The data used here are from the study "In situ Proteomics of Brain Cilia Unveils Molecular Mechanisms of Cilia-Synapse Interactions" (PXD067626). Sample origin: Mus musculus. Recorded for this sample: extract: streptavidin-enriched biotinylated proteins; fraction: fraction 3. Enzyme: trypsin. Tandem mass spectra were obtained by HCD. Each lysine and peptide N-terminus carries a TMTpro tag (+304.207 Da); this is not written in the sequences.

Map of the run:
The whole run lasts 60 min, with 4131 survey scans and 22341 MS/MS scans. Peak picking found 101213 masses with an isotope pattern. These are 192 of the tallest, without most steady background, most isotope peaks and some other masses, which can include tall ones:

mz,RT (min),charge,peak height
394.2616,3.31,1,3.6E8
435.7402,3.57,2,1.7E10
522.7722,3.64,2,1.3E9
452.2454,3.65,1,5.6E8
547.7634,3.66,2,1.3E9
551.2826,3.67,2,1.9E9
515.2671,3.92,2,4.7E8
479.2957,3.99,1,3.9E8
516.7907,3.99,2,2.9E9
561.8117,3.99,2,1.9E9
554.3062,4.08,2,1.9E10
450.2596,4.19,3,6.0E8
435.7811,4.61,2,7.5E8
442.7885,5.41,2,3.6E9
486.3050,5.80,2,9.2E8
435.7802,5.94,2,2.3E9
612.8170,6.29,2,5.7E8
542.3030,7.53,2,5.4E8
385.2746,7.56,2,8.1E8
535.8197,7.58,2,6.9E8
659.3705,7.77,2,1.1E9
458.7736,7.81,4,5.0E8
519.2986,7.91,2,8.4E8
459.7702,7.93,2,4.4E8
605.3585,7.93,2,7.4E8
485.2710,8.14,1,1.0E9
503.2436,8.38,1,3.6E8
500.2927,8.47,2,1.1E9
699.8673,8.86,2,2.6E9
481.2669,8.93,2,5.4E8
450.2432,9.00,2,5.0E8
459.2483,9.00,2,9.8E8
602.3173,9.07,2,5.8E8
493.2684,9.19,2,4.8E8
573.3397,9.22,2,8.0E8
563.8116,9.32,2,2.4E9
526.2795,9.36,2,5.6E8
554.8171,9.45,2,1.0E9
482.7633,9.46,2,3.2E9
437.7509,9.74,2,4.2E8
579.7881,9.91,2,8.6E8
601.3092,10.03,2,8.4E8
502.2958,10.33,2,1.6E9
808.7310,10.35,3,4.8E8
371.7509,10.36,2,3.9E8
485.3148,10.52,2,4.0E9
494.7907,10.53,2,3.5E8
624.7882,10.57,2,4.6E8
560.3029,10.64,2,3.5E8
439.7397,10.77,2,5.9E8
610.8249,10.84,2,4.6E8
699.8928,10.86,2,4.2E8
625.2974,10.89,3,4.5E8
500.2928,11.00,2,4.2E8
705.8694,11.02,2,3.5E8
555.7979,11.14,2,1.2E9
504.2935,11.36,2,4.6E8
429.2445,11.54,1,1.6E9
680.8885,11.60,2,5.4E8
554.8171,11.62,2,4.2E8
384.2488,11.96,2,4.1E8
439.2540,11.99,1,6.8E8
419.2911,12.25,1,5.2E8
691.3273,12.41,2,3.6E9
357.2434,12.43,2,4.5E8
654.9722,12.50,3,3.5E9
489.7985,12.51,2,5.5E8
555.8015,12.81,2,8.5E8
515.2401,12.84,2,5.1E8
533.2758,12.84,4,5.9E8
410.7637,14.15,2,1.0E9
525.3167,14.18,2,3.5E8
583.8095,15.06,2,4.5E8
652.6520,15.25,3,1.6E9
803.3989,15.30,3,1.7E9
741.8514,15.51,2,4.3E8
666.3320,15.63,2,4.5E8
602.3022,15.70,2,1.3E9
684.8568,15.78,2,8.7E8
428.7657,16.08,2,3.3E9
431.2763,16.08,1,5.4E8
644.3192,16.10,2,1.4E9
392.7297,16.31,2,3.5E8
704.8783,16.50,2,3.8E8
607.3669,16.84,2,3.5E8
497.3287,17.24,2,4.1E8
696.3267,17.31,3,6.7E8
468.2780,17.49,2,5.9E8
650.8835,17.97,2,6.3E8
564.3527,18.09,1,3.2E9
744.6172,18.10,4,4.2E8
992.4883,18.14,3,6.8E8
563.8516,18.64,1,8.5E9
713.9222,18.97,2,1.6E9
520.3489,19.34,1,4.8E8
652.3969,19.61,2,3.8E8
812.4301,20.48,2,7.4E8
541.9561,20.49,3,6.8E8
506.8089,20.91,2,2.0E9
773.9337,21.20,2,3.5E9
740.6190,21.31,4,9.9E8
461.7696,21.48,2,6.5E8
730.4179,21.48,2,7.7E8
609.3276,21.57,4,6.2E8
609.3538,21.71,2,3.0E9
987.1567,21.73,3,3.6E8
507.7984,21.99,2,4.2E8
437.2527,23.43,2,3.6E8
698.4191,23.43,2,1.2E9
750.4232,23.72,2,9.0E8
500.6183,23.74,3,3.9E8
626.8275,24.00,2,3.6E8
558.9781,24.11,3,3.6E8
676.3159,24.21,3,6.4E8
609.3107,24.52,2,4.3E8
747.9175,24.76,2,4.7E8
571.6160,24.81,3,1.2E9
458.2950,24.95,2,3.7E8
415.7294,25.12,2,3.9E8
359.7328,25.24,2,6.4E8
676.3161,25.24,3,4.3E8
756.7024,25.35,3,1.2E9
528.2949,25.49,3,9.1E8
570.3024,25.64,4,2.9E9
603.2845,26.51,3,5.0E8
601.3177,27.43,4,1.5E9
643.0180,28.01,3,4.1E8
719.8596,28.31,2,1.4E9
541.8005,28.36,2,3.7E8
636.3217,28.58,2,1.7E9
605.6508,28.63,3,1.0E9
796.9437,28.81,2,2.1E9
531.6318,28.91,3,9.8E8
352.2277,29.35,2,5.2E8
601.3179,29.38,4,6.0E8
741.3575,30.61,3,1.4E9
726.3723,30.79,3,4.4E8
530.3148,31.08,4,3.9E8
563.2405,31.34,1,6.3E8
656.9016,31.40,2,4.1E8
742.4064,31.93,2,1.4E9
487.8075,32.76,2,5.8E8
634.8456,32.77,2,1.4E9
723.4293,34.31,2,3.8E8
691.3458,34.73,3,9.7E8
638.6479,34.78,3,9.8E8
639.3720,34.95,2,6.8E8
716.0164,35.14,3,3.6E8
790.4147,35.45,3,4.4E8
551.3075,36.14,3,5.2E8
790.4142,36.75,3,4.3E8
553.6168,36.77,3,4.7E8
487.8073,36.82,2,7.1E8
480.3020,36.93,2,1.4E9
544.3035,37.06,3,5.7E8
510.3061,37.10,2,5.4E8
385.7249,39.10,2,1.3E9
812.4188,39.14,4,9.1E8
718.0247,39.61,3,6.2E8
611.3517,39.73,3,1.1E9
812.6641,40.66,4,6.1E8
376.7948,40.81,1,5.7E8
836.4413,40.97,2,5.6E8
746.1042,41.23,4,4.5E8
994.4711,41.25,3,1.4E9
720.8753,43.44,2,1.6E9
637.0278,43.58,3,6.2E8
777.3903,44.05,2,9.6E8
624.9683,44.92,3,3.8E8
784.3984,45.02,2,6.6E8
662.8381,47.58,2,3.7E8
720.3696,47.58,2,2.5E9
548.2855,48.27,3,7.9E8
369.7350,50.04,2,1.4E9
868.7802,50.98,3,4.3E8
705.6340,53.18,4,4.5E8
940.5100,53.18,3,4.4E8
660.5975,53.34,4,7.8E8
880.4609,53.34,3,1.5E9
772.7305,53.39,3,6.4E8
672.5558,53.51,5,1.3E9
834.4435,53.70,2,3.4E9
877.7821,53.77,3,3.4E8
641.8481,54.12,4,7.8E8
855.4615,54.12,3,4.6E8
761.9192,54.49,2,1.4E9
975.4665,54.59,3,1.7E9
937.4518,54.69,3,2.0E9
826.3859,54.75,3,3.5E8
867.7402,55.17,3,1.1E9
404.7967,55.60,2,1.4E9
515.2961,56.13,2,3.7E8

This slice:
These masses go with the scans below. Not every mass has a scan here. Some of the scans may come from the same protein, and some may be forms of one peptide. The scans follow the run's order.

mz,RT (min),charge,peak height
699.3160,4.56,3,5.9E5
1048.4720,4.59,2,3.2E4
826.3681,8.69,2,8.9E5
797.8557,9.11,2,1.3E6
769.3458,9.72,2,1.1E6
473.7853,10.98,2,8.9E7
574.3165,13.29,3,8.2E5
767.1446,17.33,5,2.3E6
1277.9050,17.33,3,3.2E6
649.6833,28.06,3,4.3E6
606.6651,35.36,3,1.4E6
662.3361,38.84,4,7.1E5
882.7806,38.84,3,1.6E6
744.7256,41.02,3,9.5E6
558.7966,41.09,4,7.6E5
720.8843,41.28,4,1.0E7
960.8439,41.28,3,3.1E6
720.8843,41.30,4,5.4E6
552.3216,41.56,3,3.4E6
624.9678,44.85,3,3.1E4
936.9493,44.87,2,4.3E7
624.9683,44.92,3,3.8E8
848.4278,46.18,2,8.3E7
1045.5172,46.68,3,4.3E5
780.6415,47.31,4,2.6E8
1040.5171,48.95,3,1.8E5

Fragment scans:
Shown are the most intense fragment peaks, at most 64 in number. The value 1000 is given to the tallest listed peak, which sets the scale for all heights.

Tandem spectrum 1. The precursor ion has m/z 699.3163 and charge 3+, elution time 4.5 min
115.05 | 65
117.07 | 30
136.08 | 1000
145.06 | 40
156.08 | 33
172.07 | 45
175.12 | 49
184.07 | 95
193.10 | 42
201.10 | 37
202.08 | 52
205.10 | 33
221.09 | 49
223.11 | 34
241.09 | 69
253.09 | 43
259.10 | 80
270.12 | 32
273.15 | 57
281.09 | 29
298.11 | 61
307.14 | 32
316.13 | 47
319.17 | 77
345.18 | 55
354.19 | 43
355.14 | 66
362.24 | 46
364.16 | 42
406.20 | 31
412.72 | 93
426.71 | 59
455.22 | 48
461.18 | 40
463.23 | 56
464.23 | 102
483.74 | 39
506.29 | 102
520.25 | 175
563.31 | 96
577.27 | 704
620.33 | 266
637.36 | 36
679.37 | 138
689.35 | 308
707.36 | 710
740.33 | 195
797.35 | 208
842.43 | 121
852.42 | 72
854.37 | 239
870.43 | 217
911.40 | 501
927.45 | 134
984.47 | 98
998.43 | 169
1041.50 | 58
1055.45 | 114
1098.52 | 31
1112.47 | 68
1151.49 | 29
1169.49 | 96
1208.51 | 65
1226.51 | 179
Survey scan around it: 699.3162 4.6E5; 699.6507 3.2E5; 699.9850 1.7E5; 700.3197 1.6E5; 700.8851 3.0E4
Candidates, best first:
#1 GGSGGSYGGGGSGGGYGGGSGSR, probability 99%
Protein: Keratin, type I cytoskeletal 9 (KRT9, P35527, Homo sapiens) (or a close relative), a common contaminant
Fragment assignments:
115.05  int(GG)
117.07  int(GS-CO)
136.08  Y immonium
145.06  int(GS)
172.07  int(GGG)
175.12  y1
184.07  int(GSG-H2O)
193.10  int(YG-CO)
202.08  int(GSG)
221.09  int(YG)
259.10  int(GSGG)
319.17  y3
362.24  b1
406.20  y4
463.23  y5
506.29  b3
520.25  y6
563.31  b4
577.27  y7
620.33  b5
679.37  a6
689.35  b6-H2O
707.36  b6
740.33  y8
797.35  y9
842.43  a7
852.42  b7-H2O
854.37  y10
870.43  b7
911.40  y11
927.45  b8
984.47  b9
998.43  y12
1041.50  b10
1055.45  y13
1098.52  b11
1112.47  y14
1151.49  y15-H2O
1169.49  y15
1208.51  y16-H2O
1226.51  y16

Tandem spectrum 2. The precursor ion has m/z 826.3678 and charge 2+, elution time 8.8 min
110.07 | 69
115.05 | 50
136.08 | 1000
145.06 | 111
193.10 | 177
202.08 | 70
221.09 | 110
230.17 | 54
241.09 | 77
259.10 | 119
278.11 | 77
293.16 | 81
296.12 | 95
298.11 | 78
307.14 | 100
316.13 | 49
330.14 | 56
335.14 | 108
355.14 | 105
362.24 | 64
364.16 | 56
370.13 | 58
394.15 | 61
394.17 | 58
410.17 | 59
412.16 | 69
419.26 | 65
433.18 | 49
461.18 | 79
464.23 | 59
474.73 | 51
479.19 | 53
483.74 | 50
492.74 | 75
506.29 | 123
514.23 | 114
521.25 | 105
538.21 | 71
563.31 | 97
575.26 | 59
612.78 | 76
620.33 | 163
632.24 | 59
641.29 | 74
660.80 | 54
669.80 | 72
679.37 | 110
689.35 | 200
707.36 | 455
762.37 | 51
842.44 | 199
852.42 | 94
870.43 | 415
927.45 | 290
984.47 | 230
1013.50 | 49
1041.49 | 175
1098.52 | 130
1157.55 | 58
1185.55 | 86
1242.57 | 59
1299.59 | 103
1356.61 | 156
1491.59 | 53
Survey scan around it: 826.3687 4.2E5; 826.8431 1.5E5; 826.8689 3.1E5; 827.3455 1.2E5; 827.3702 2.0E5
Against scan 1, this peptide measures about 444.21 Da lighter. Recurring here: that scan's b4, b5, b6, b7, b8, b9, b10 and b11. Moved by the same mass: scan 1's y8 to 296.12 (y3 here), y10 to 410.17 (y5 here).
Candidates, best first:
#1 GGSGGSYGGGGSGGGYGG, probability 99%
Protein: Keratin, type I cytoskeletal 9 (KRT9, P35527, Homo sapiens) (or a close relative), a common contaminant
Fragment assignments:
115.05  y2-H2O
136.08  Y immonium
145.06  int(GS)
193.10  int(YG-CO)
202.08  int(GSG)
221.09  int(YG)
259.10  int(GSGG)
278.11  y3-H2O
296.12  y3
335.14  y4-H2O
362.24  b1
410.17  y5
419.26  b2
506.29  b3
563.31  b4
620.33  b5
679.37  a6
689.35  b6-H2O
707.36  b6
842.44  a7
852.42  b7-H2O
870.43  b7
927.45  b8
984.47  b9
1013.50  a10
1041.49  b10
1098.52  b11
1157.55  a12
1185.55  b12
1242.57  b13
1299.59  b14
1356.61  b15

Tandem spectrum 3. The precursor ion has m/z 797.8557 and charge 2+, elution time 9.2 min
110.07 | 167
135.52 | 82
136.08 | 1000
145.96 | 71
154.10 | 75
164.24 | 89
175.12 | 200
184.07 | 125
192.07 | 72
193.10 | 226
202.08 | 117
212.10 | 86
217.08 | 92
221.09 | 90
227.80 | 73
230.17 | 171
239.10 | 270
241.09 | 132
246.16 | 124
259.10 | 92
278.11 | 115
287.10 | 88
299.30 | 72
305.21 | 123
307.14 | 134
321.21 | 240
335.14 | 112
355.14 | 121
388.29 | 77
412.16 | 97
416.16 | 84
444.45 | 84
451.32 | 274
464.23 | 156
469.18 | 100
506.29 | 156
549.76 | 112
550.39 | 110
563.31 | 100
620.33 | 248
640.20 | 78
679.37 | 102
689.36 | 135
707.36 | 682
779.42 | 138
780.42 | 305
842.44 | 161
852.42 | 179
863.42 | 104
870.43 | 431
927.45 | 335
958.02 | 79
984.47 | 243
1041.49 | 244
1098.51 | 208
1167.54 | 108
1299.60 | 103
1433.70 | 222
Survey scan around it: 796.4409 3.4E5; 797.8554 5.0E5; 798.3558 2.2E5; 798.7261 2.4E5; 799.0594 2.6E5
Against scan 2, this peptide measures about 57.02 Da lighter. Recurring here: that scan's b5, b6, b7, b8, b9, b10, b11 and b14. Shifted by that mass: that scan's y3 to 239.10 (y2 here).
Candidates, best first:
#1 GGSGGSYGGGGSGGGYG, probability 99%
Protein: Keratin, type I cytoskeletal 9 (KRT9, P35527, Homo sapiens) (or a close relative), a common contaminant
Fragment assignments:
136.08  Y immonium
184.07  int(GSG-H2O)
202.08  int(GSG)
221.09  y2-H2O
239.10  y2
259.10  int(GSGG)
278.11  y3-H2O
305.21  intact tag
335.14  y4-H2O
506.29  b3
563.31  b4
620.33  b5
679.37  a6
689.36  b6-H2O
707.36  b6
842.44  a7
852.42  b7-H2O
870.43  b7
927.45  b8
984.47  b9
1041.49  b10
1098.51  b11
1167.54  b12-H2O
1299.60  b14

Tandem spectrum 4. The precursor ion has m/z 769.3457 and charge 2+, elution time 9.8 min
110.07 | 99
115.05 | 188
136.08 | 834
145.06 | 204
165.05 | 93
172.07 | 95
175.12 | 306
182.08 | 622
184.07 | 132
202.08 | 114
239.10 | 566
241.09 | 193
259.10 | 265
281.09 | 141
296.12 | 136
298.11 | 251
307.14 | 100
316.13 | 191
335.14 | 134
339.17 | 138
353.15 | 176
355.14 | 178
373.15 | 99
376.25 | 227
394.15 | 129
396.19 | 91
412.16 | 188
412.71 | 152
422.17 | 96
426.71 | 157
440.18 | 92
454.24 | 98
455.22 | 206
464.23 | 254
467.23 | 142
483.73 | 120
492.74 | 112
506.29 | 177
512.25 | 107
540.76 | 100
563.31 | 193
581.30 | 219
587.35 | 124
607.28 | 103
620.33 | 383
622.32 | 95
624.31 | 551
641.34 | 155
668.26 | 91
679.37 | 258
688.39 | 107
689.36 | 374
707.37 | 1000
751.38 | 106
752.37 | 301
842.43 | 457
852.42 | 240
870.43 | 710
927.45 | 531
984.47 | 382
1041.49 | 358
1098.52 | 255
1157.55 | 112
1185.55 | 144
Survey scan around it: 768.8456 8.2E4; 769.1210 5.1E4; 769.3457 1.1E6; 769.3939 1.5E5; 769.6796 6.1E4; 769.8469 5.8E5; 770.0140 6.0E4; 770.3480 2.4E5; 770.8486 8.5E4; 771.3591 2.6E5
Against scan 3, this peptide measures about 57.02 Da lighter. Shared peaks include that scan's b4, b5, b6, b7, b8, b9, b10 and b11. Moved by the same mass: scan 3's y2 to 182.08 (y1 here).
Candidates, best first:
#1 GGSGGSYGGGGSGGGY, probability 99%
Protein: Keratin, type I cytoskeletal 9 (KRT9, P35527, Homo sapiens) (or a close relative), a common contaminant
Fragment assignments:
115.05  int(GG)
136.08  Y immonium
145.06  int(GS)
172.07  int(GGG)
182.08  y1
184.07  int(GSG-H2O)
202.08  int(GSG)
239.10  y2
259.10  int(GSGG)
296.12  y3
335.14  y4-H2O
353.15  y4
422.17  y5-H2O
440.18  y5
506.29  b3
563.31  b4
620.33  b5
668.26  y9
679.37  a6
689.36  b6-H2O
707.37  b6
842.43  a7
852.42  b7-H2O
870.43  b7
927.45  b8
984.47  b9
1041.49  b10
1098.52  b11
1157.55  a12
1185.55  b12

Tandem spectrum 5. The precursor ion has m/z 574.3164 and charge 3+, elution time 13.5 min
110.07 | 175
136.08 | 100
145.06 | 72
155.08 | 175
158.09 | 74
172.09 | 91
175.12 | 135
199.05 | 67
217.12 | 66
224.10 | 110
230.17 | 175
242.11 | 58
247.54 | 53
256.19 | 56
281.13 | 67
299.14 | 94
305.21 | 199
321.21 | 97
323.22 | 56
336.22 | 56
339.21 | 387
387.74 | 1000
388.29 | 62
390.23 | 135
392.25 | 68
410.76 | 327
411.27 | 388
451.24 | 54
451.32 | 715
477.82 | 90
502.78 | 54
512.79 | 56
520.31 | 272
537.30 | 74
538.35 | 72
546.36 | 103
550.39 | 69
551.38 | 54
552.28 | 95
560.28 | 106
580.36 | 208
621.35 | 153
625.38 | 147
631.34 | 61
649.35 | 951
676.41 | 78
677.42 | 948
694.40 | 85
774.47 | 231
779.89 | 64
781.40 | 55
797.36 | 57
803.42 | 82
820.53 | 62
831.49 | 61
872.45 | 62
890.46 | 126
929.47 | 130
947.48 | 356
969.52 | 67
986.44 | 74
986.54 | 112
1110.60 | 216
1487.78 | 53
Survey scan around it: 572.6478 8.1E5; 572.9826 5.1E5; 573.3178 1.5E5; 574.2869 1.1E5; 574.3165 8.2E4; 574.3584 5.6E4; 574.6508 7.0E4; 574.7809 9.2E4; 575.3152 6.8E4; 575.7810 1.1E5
Candidates, best first:
#1 SQEPGSGPPEK, probability 99%
Protein: Somatostatin receptor type 3 (Sstr3, P30935)
Fragment assignments:
145.06  int(GS)
155.08  int(PG)
224.10  int(PGS-H2O)
242.11  int(PGS)
299.14  int(PGSG)
305.21  intact tag
339.21  y3^2+
387.74  y4^2+
392.25  b1
451.32  y1
520.31  b2
580.36  y2
621.35  a3
631.34  b3-H2O
649.35  b3
677.42  y3
774.47  y4
803.42  b5
831.49  y5
872.45  b6-H2O
890.46  b6
929.47  b7-H2O
947.48  b7

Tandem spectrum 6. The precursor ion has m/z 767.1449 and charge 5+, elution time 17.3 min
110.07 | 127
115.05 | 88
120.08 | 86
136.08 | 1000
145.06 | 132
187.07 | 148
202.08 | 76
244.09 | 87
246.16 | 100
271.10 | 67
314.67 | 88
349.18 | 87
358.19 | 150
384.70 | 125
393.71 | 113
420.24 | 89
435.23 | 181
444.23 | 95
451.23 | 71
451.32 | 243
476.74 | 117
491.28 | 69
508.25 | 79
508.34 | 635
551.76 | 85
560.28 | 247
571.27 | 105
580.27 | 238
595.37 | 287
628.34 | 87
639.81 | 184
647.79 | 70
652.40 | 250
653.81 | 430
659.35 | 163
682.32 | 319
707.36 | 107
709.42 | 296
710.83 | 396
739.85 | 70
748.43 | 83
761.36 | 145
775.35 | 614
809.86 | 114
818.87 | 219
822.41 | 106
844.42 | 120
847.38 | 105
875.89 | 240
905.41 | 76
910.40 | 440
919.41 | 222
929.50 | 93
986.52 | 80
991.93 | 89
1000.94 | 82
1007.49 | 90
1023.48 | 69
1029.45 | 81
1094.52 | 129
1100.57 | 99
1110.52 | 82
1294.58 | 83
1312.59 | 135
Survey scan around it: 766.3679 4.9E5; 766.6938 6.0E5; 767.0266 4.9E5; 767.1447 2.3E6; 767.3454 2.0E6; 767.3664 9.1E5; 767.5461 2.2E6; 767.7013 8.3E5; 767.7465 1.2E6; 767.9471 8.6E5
Candidates, best first:
#1 GGSGGSHGGGSGFGGESGGSYGGGEEASGSGGGYGGGSGK, probability 99%
Protein: Keratin, type I cytoskeletal 9 (KRT9, P35527, Homo sapiens) (or a close relative), a common contaminant
Fragment assignments:
110.07  H immonium
115.05  int(GG)
120.08  F immonium
136.08  Y immonium
145.06  int(GS)
187.07  int(GE)
202.08  int(GSG)
244.09  int(GGE)
451.23  b8^2+
451.32  y1
508.25  b10^2+
508.34  y2
551.76  b11^2+
571.27  b12-H2O^2+
580.27  b12^2+
595.37  y3
652.40  y4
653.81  b13^2+
682.32  b14^2+
707.36  b6
709.42  y5
710.83  b15^2+
748.43  y6-H2O
775.35  b16^2+
809.86  b17-H2O^2+
818.87  b17^2+
844.42  b7
847.38  b18^2+
875.89  b19^2+
910.40  b20-H2O^2+
919.41  b20^2+
929.50  y7
986.52  y8
991.93  b21-H2O^2+
1000.94  b21^2+
1029.45  b22^2+
1100.57  y10

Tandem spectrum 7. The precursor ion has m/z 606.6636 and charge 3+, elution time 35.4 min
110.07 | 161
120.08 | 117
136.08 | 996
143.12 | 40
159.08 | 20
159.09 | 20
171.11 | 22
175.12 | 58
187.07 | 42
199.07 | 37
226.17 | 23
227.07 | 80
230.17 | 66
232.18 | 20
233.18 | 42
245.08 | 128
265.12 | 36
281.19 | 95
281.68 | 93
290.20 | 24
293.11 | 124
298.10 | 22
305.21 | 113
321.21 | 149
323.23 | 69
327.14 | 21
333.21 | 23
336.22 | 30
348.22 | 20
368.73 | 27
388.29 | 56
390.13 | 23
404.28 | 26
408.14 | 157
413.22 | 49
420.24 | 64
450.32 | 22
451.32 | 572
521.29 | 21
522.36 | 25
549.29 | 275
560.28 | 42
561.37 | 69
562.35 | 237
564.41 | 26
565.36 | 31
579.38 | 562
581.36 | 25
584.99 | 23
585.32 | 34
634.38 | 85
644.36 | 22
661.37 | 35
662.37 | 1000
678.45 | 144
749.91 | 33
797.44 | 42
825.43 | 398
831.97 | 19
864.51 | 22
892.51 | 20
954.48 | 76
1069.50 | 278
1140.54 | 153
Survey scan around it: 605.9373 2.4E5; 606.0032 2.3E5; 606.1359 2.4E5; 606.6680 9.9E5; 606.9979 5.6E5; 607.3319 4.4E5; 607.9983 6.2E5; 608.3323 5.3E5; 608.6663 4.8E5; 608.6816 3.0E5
Candidates, best first:
#1 DELYEDAVQK, probability 99%
Protein: Peroxisomal acyl-coenzyme A oxidase 2 (Acox2, Q9QXD1)
Fragment assignments:
136.08  Y immonium
143.12  int(AV-CO)
159.08  int(DA-CO)
171.11  int(AV)
187.07  int(DA)
226.17  y1^2+
227.07  int(ED-H2O)
245.08  int(ED)
265.12  int(YE-CO)
281.68  y2-NH3^2+
290.20  y2^2+
293.11  int(YE)
305.21  intact tag
390.13  int(YED-H2O)
408.14  int(YED)
420.24  b1
451.32  y1
521.29  a2
549.29  b2
561.37  y2-H2O
562.35  y2-NH3
579.38  y2
634.38  a3
644.36  b3-H2O
662.37  b3
678.45  y3
797.44  a4
825.43  b4
864.51  y5
954.48  b5
1069.50  b6
1140.54  b7

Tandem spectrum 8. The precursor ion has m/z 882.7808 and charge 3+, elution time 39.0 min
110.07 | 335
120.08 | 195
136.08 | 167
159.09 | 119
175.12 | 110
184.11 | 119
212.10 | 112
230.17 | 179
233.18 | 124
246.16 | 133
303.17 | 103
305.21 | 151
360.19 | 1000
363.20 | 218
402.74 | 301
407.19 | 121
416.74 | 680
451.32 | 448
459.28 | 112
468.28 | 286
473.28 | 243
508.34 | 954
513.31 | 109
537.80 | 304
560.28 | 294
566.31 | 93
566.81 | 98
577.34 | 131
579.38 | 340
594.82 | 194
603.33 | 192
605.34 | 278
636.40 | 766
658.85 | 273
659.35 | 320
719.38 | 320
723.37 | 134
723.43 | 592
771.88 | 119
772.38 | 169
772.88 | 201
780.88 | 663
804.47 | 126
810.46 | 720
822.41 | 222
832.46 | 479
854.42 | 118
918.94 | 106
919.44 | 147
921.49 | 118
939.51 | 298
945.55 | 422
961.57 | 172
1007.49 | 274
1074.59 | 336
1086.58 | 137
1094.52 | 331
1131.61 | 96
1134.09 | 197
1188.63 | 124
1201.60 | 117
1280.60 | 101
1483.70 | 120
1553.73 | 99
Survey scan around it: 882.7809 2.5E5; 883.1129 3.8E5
Candidates, best first:
#1 YHNLLEGGQEDFESSGAGK, probability 99%
Protein: Keratin, type I cytoskeletal 9 (KRT9, P35527, Homo sapiens) (or a close relative), a common contaminant
Fragment assignments:
110.07  H immonium
120.08  F immonium
136.08  Y immonium
303.17  b2^2+
305.21  intact tag
360.19  b3^2+
416.74  b4^2+
451.32  y1
468.28  b1
473.28  b5^2+
508.34  y2
537.80  b6^2+
566.31  b7^2+
566.81  b7^2+ 13C
577.34  a2
579.38  y3
594.82  b8^2+
605.34  b2
636.40  y4
658.85  b9^2+
659.35  b9^2+ 13C
719.38  b3
723.37  b10^2+
723.43  y5
771.88  b11-H2O^2+
772.38  b11-NH3^2+
772.88  b11-NH3^2+ 13C
780.88  b11^2+
804.47  a4
810.46  y6
832.46  b4
854.42  b12^2+
918.94  b13^2+
919.44  b13^2+ 13C
921.49  y7-H2O
939.51  y7
945.55  b5
1074.59  b6
1086.58  y8
1131.61  b7
1188.63  b8
1201.60  y9

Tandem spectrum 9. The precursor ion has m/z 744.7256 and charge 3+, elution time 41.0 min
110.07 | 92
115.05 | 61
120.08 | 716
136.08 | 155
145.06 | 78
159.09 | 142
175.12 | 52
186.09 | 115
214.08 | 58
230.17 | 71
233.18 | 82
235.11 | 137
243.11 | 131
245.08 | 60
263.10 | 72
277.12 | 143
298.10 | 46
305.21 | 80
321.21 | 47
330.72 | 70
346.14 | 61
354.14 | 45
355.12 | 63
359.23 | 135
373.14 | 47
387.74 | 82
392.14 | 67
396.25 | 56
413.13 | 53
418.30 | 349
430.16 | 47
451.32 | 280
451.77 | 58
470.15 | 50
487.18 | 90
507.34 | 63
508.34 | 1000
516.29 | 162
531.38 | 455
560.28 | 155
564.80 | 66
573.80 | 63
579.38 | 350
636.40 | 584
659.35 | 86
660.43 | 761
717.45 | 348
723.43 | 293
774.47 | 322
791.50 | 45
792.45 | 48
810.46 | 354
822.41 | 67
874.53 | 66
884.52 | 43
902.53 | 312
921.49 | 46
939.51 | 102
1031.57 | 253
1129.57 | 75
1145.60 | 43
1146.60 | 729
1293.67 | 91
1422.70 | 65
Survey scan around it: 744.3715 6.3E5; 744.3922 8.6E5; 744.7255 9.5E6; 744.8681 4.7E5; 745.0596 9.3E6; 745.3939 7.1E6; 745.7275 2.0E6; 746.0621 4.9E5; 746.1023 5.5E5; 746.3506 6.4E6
Against scan 8, the neutral mass is about 414.17 Da lighter. Recurring here: that scan's y1, y2, y3, y4, y5, y6 and y7. Shifted by that mass: scan 8's b4 to 418.30 (b1 here), b5 to 531.38 (b2 here), b6 to 660.43 (b3 here), b7 to 717.45 (b4 here), b8 to 774.47 (b5 here).
Candidates, best first:
#1 LLEGGQEDFESSGAGK, probability 99%
Protein: Keratin, type I cytoskeletal 9 (KRT9, P35527, Homo sapiens) (or a close relative), a common contaminant
Fragment assignments:
115.05  int(GG)
120.08  F immonium
145.06  int(SG)
186.09  int(GQ)
235.11  int(DF-CO)
243.11  int(GGQ)
245.08  int(ED)
263.10  int(DF)
277.12  int(FE)
305.21  intact tag
355.12  int(QED-H2O)
373.14  int(QED)
392.14  int(EDF)
418.30  b1
430.16  int(GQED)
451.32  y1
508.34  y2
531.38  b2
579.38  y3
636.40  y4
660.43  b3
717.45  b4
723.43  y5
774.47  b5
792.45  y6-H2O
810.46  y6
874.53  a6
884.52  b6-H2O
902.53  b6
921.49  y7-H2O
939.51  y7
1031.57  b7
1129.57  b8-NH3
1146.60  b8
1293.67  b9
1422.70  b10

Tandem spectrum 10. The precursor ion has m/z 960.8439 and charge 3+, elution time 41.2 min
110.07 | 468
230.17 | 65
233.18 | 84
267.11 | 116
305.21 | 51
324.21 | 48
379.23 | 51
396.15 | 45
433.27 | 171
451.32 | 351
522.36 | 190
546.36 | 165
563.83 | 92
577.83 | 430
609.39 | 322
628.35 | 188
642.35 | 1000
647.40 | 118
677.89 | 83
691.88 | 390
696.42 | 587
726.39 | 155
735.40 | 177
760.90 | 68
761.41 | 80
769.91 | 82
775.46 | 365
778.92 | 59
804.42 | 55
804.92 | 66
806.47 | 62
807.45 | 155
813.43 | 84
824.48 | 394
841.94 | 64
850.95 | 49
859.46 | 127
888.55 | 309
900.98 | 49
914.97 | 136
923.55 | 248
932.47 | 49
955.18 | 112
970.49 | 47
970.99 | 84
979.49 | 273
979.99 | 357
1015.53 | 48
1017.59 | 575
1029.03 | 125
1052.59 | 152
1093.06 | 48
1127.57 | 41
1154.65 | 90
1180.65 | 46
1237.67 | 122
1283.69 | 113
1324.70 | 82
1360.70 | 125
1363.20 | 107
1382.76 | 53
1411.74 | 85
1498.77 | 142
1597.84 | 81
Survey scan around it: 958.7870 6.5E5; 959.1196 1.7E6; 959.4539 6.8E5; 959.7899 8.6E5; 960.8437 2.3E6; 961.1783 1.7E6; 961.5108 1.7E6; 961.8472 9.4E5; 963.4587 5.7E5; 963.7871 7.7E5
Candidates, best first:
#1 QITQIEHEVSSSGQEVQSSAK, probability 99%
Protein: Keratin, type I cytoskeletal 9 (KRT9, P35527, Homo sapiens) (or a close relative), a common contaminant
Fragment assignments:
110.07  H immonium
267.11  int(EH)
305.21  intact tag
396.15  int(EHE)
433.27  b1
451.32  y1
522.36  y2
546.36  b2
577.83  b7^2+
609.39  y3
642.35  b8^2+
647.40  b3
691.88  b9^2+
696.42  y4
726.39  b10-H2O^2+
735.40  b10^2+
769.91  b11-H2O^2+
775.46  b4
778.92  b11^2+
806.47  y5-H2O
807.45  y5-NH3
813.43  b12-H2O^2+
824.48  y5
841.94  b13-H2O^2+
850.95  b13^2+
888.55  b5
914.97  b14^2+
923.55  y6
932.47  y15^2+
955.18  parent-NH3^3+
970.49  b15-H2O^2+
970.99  b15-NH3^2+
979.49  b15^2+
979.99  b15^2+ 13C
1017.59  b6
1029.03  b16^2+
1052.59  y7
1093.06  b17^2+
1127.57  b18-H2O^2+
1154.65  b7
1180.65  y8
1237.67  y9
1283.69  b8
1324.70  y10
1382.76  b9
1411.74  y11
1498.77  y12
1597.84  y13

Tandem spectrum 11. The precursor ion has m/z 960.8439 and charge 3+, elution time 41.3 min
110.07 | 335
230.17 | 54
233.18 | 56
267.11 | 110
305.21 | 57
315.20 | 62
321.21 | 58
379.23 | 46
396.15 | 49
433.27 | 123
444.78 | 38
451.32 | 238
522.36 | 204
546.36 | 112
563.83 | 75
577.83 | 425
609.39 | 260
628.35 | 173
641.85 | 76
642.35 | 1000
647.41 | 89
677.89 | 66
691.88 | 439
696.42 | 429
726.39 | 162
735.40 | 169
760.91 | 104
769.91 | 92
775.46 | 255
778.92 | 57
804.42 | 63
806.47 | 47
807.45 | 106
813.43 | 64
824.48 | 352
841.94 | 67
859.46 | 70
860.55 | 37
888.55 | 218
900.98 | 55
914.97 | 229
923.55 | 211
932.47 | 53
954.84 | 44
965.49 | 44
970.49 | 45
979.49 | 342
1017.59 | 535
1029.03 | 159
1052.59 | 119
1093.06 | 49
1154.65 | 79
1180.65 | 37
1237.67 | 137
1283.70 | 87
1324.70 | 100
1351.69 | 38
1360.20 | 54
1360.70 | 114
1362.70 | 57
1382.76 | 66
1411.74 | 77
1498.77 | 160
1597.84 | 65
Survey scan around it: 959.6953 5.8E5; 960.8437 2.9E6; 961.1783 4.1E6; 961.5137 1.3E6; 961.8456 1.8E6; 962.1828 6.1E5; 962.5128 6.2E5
Same precursor as scan 10 and at about the same time. Recurring here: scan 10's y7, y8, y9, y10, y11, y12, y13 and y15^2+.
Candidates, best first:
#1 QITQIEHEVSSSGQEVQSSAK, probability 99%
Protein: Keratin, type I cytoskeletal 9 (KRT9, P35527, Homo sapiens) (or a close relative), a common contaminant
Fragment assignments:
110.07  H immonium
267.11  int(EH)
305.21  intact tag
396.15  int(EHE)
433.27  b1
451.32  y1
522.36  y2
546.36  b2
577.83  b7^2+
609.39  y3
642.35  b8^2+
647.41  b3
691.88  b9^2+
696.42  y4
726.39  b10-H2O^2+
735.40  b10^2+
769.91  b11-H2O^2+
775.46  b4
778.92  b11^2+
806.47  y5-H2O
807.45  y5-NH3
813.43  b12-H2O^2+
824.48  y5
841.94  b13-H2O^2+
860.55  a5
888.55  b5
914.97  b14^2+
923.55  y6
932.47  y15^2+
954.84  parent-H2O^3+
970.49  b15-H2O^2+
979.49  b15^2+
1017.59  b6
1029.03  b16^2+
1052.59  y7
1093.06  b17^2+
1154.65  b7
1180.65  y8
1237.67  y9
1283.70  b8
1324.70  y10
1382.76  b9
1411.74  y11
1498.77  y12
1597.84  y13

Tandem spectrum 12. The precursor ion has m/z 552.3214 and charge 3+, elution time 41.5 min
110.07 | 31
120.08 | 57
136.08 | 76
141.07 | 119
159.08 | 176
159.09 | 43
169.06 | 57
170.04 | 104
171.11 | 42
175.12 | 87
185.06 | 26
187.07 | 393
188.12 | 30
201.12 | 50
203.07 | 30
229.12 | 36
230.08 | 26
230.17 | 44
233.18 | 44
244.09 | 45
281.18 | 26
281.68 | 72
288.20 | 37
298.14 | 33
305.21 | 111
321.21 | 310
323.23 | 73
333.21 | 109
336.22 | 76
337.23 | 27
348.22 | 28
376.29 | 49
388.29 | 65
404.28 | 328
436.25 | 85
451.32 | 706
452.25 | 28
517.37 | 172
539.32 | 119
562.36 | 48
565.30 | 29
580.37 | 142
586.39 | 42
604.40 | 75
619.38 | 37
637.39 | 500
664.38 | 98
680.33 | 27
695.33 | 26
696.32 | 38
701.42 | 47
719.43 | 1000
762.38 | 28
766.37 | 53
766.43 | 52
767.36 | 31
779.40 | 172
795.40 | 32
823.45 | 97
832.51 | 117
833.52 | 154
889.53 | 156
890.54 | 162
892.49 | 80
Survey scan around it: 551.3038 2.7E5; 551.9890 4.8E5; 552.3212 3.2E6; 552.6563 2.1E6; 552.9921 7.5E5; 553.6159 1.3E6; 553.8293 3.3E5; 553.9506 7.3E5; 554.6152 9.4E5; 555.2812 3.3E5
Candidates, best first:
#1 VLSDLGEGEK, probability 99%
Protein: Plastin-1 (Pls1, Q3V0K9)
Fragment assignments:
159.08  int(GE-CO)
169.06  int(GE-H2O)
171.11  int(LG)
185.06  int(SD-H2O)
187.07  int(GE)
201.12  int(LS)
203.07  int(SD)
229.12  int(DL)
244.09  int(GEG)
281.68  y2-H2O^2+
305.21  intact tag
376.29  a1
404.28  b1
451.32  y1
517.37  b2
562.36  y2-H2O
580.37  y2
586.39  b3-H2O
604.40  b3
619.38  y3-H2O
637.39  y3
701.42  b4-H2O
719.43  b4
766.43  y4
823.45  y5
832.51  b5
889.53  b6
890.54  b6 13C

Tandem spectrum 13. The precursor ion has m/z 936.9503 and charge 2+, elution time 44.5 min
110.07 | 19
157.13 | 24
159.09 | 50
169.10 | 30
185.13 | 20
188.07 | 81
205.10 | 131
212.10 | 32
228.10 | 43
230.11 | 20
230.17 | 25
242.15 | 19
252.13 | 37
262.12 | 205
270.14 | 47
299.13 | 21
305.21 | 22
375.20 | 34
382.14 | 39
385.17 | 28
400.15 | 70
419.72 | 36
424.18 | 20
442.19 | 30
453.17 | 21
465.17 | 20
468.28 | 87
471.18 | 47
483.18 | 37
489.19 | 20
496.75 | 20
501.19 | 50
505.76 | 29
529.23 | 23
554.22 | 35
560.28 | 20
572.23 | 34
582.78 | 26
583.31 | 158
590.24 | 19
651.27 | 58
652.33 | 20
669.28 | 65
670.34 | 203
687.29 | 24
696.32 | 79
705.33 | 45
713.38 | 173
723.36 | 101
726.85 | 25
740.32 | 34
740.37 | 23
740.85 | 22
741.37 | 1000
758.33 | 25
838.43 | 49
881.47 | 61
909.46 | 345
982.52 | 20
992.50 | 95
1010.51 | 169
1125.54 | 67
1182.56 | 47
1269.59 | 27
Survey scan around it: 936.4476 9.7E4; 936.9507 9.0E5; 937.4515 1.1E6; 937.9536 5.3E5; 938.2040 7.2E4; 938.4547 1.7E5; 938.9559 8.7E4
Candidates, best first:
#1 YDSAPATDGSGTALGW, probability 99%
Protein: Streptavidin (P22629, Streptomyces avidinii), a common contaminant
Fragment assignments:
157.13  int(AL-CO)
159.09  W immonium
169.10  int(AP)
185.13  int(AL)
205.10  y1
212.10  int(GTA-H2O)
230.11  int(GTA)
242.15  int(ALG)
252.13  int(PAT-H2O)
262.12  y2
270.14  int(PAT)
305.21  intact tag
375.20  y3
385.17  int(PATD)
442.19  int(PATDG)
468.28  b1
529.23  int(PATDGS)
583.31  b2
652.33  b3-H2O
670.34  b3
713.38  a4
723.36  b4-H2O
741.37  b4
838.43  b5
881.47  a6
909.46  b6
982.52  a7
992.50  b7-H2O
1010.51  b7
1125.54  b8
1182.56  b9
1269.59  b10

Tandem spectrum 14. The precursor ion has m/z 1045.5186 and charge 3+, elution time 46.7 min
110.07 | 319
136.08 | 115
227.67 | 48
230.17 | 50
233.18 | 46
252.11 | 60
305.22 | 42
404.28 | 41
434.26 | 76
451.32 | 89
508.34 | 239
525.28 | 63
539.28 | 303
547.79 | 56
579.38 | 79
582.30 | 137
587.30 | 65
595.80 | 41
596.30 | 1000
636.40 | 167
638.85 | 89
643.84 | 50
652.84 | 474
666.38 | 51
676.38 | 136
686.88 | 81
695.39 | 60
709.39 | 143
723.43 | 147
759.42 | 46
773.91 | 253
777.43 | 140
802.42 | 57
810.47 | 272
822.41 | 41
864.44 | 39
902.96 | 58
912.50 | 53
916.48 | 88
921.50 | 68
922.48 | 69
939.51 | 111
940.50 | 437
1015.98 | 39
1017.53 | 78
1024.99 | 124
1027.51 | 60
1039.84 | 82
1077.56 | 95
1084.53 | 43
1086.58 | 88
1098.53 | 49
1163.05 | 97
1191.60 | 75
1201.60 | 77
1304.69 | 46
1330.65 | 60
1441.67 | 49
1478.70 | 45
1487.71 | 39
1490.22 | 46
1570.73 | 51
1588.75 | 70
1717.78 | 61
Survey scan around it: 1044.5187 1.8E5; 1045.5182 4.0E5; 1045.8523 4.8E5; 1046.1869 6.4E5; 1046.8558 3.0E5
Candidates, best first: unknown

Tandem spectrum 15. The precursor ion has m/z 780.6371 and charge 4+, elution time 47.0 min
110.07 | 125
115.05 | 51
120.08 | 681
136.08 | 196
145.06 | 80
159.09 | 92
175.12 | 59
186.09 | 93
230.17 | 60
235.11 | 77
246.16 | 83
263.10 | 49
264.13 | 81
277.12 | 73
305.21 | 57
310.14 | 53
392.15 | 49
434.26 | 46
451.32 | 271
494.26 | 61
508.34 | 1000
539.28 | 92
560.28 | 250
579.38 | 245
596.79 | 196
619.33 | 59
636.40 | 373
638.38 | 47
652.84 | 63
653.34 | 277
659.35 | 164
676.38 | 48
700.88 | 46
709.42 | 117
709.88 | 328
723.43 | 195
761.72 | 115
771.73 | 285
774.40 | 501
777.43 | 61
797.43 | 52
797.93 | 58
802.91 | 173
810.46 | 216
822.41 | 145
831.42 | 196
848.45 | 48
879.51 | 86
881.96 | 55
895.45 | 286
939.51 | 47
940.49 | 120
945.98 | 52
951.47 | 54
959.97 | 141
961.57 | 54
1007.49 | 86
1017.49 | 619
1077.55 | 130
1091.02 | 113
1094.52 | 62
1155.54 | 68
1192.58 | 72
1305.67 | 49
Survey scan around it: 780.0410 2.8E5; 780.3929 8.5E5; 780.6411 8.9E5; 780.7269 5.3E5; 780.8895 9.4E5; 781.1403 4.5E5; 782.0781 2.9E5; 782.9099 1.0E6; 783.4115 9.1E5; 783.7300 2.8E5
Compared with scan 8, this peptide measures about 473.20 Da heavier. Shared peaks include that scan's y1, y2, y3, y4, y5, y6 and y7. Shifted by that mass, divided by the ion's charge: scan 8's b3 to 1192.58 (b7 here), b3^2+ to 596.79 (b7^2+ here), b4 to 1305.67 (b8 here), b4^2+ to 653.34 (b8^2+ here), b5^2+ to 709.88 (b9^2+ here).
Candidates, best first:
#1 EIETYHN[Deamidated]LLEGGQEDFESSGAGK, probability 99%
Protein: Keratin, type I cytoskeletal 9 (KRT9, P35527, Homo sapiens) (or a close relative), a common contaminant
Fragment assignments:
110.07  H immonium
115.05  int(GG)
120.08  F immonium
136.08  Y immonium
145.06  int(SG)
186.09  int(GQ)
235.11  int(DF-CO)
263.10  int(DF)
277.12  int(FE)
305.21  intact tag
392.15  int(EDF)
434.26  b1
451.32  y1
508.34  y2
539.28  b6^2+
579.38  y3
596.79  b7^2+
636.40  y4
653.34  b8^2+
676.38  b3
700.88  b9-H2O^2+
709.88  b9^2+
723.43  y5
774.40  b10^2+
777.43  b4
802.91  b11^2+
810.46  y6
822.41  b12-H2O^2+
831.42  b12^2+
895.45  b13^2+
939.51  y7
940.49  b5
959.97  b14^2+
1017.49  b15^2+
1077.55  b6
1091.02  b16^2+
1155.54  b17^2+
1192.58  b7
1305.67  b8

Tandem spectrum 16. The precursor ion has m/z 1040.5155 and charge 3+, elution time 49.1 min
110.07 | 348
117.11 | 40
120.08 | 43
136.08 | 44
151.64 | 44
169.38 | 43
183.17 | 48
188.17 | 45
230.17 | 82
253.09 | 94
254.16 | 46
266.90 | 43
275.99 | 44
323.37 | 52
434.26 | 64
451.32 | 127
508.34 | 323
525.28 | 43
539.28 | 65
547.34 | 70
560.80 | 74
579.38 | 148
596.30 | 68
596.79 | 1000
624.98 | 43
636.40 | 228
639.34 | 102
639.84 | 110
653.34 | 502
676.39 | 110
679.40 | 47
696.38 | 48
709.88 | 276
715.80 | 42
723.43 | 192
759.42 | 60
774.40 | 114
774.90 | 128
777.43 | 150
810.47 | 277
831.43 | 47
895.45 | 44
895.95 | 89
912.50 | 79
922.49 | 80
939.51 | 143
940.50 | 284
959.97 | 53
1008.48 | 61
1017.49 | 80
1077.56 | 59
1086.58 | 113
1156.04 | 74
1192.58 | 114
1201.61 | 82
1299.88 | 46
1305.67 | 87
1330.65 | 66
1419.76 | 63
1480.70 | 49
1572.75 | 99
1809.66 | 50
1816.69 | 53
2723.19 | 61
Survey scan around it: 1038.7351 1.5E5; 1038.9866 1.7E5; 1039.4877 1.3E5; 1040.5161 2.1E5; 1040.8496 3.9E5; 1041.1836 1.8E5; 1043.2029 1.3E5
Same neutral mass as scan 15, at another charge, but 2 min later. The peaks in common include scan 15's b15^2+, y1, y2, y3, y4, y5, y6 and y7.
Candidates, best first:
#1 EIETYHN[Deamidated]LLEGGQEDFESSGAGK, probability 99%
Protein: Keratin, type I cytoskeletal 9 (KRT9, P35527, Homo sapiens) (or a close relative), a common contaminant
Fragment assignments:
110.07  H immonium
120.08  F immonium
136.08  Y immonium
253.09  int(HN[Deamidated])
434.26  b1
451.32  y1
508.34  y2
539.28  b6^2+
547.34  b2
579.38  y3
596.79  b7^2+
636.40  y4
653.34  b8^2+
676.39  b3
709.88  b9^2+
723.43  y5
759.42  b4-H2O
774.40  b10^2+
774.90  b10^2+ 13C
777.43  b4
810.47  y6
831.43  b12^2+
895.45  b13^2+
895.95  b13^2+ 13C
912.50  a5
922.49  b5-H2O
939.51  y7
940.50  b5
959.97  b14^2+
1008.48  b15-H2O^2+
1017.49  b15^2+
1077.56  b6
1086.58  y8
1192.58  b7
1201.61  y9
1305.67  b8
1330.65  y10
1572.75  y13

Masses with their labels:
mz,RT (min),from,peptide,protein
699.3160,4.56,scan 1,GGSGGSYGGGGSGGGYGGGSGSR,"KRT9 of Homo sapiens (or a close relative), a contaminant"
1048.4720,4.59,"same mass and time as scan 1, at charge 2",GGSGGSYGGGGSGGGYGGGSGSR,"KRT9 of Homo sapiens (or a close relative), a contaminant"
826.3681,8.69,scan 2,GGSGGSYGGGGSGGGYGG,"KRT9 of Homo sapiens (or a close relative), a contaminant"
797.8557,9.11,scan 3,GGSGGSYGGGGSGGGYG,"KRT9 of Homo sapiens (or a close relative), a contaminant"
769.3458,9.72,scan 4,GGSGGSYGGGGSGGGY,"KRT9 of Homo sapiens (or a close relative), a contaminant"
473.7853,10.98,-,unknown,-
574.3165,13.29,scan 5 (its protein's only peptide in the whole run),SQEPGSGPPEK,Sstr3 (rests on one peptide)
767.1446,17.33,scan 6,GGSGGSHGGGSGFGGESGGSYGGGEEASGSGGGYGGGSGK,"KRT9 of Homo sapiens (or a close relative), a contaminant"
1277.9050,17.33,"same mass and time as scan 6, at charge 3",GGSGGSHGGGSGFGGESGGSYGGGEEASGSGGGYGGGSGK,"KRT9 of Homo sapiens (or a close relative), a contaminant"
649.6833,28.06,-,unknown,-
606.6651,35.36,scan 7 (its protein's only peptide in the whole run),DELYEDAVQK,Acox2 (rests on one peptide)
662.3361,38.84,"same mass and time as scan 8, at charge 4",YHNLLEGGQEDFESSGAGK,"KRT9 of Homo sapiens (or a close relative), a contaminant"
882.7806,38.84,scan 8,YHNLLEGGQEDFESSGAGK,"KRT9 of Homo sapiens (or a close relative), a contaminant"
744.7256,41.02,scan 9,LLEGGQEDFESSGAGK,"KRT9 of Homo sapiens (or a close relative), a contaminant"
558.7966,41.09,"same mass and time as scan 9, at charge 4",LLEGGQEDFESSGAGK,"KRT9 of Homo sapiens (or a close relative), a contaminant"
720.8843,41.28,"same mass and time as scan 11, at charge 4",QITQIEHEVSSSGQEVQSSAK,"KRT9 of Homo sapiens (or a close relative), a contaminant"
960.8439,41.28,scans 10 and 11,QITQIEHEVSSSGQEVQSSAK,"KRT9 of Homo sapiens (or a close relative), a contaminant"
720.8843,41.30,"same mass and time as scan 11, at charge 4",QITQIEHEVSSSGQEVQSSAK,"KRT9 of Homo sapiens (or a close relative), a contaminant"
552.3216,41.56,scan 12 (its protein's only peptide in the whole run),VLSDLGEGEK,Pls1 (rests on one peptide)
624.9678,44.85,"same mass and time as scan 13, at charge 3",YDSAPATDGSGTALGW,"Streptavidin (P22629) of Streptomyces avidinii, a contaminant"
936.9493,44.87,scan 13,YDSAPATDGSGTALGW,"Streptavidin (P22629) of Streptomyces avidinii, a contaminant"
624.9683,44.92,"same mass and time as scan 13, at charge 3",YDSAPATDGSGTALGW,"Streptavidin (P22629) of Streptomyces avidinii, a contaminant"
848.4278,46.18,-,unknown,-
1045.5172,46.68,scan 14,unknown,-
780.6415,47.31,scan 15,EIETYHN[Deamidated]LLEGGQEDFESSGAGK,"KRT9 of Homo sapiens (or a close relative), a contaminant"
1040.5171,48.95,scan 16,EIETYHN[Deamidated]LLEGGQEDFESSGAGK,"KRT9 of Homo sapiens (or a close relative), a contaminant"

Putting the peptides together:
- Scans 1, 2, 3, 4, 6, 8, 9, 10, 11, 15 and 16: 9 peptides of Keratin, type I cytoskeletal 9 (KRT9, P35527, Homo sapiens), a common contaminant. These scans cover residues 348-368, 450-472, 491-513 and 580-619 of its 623 residues.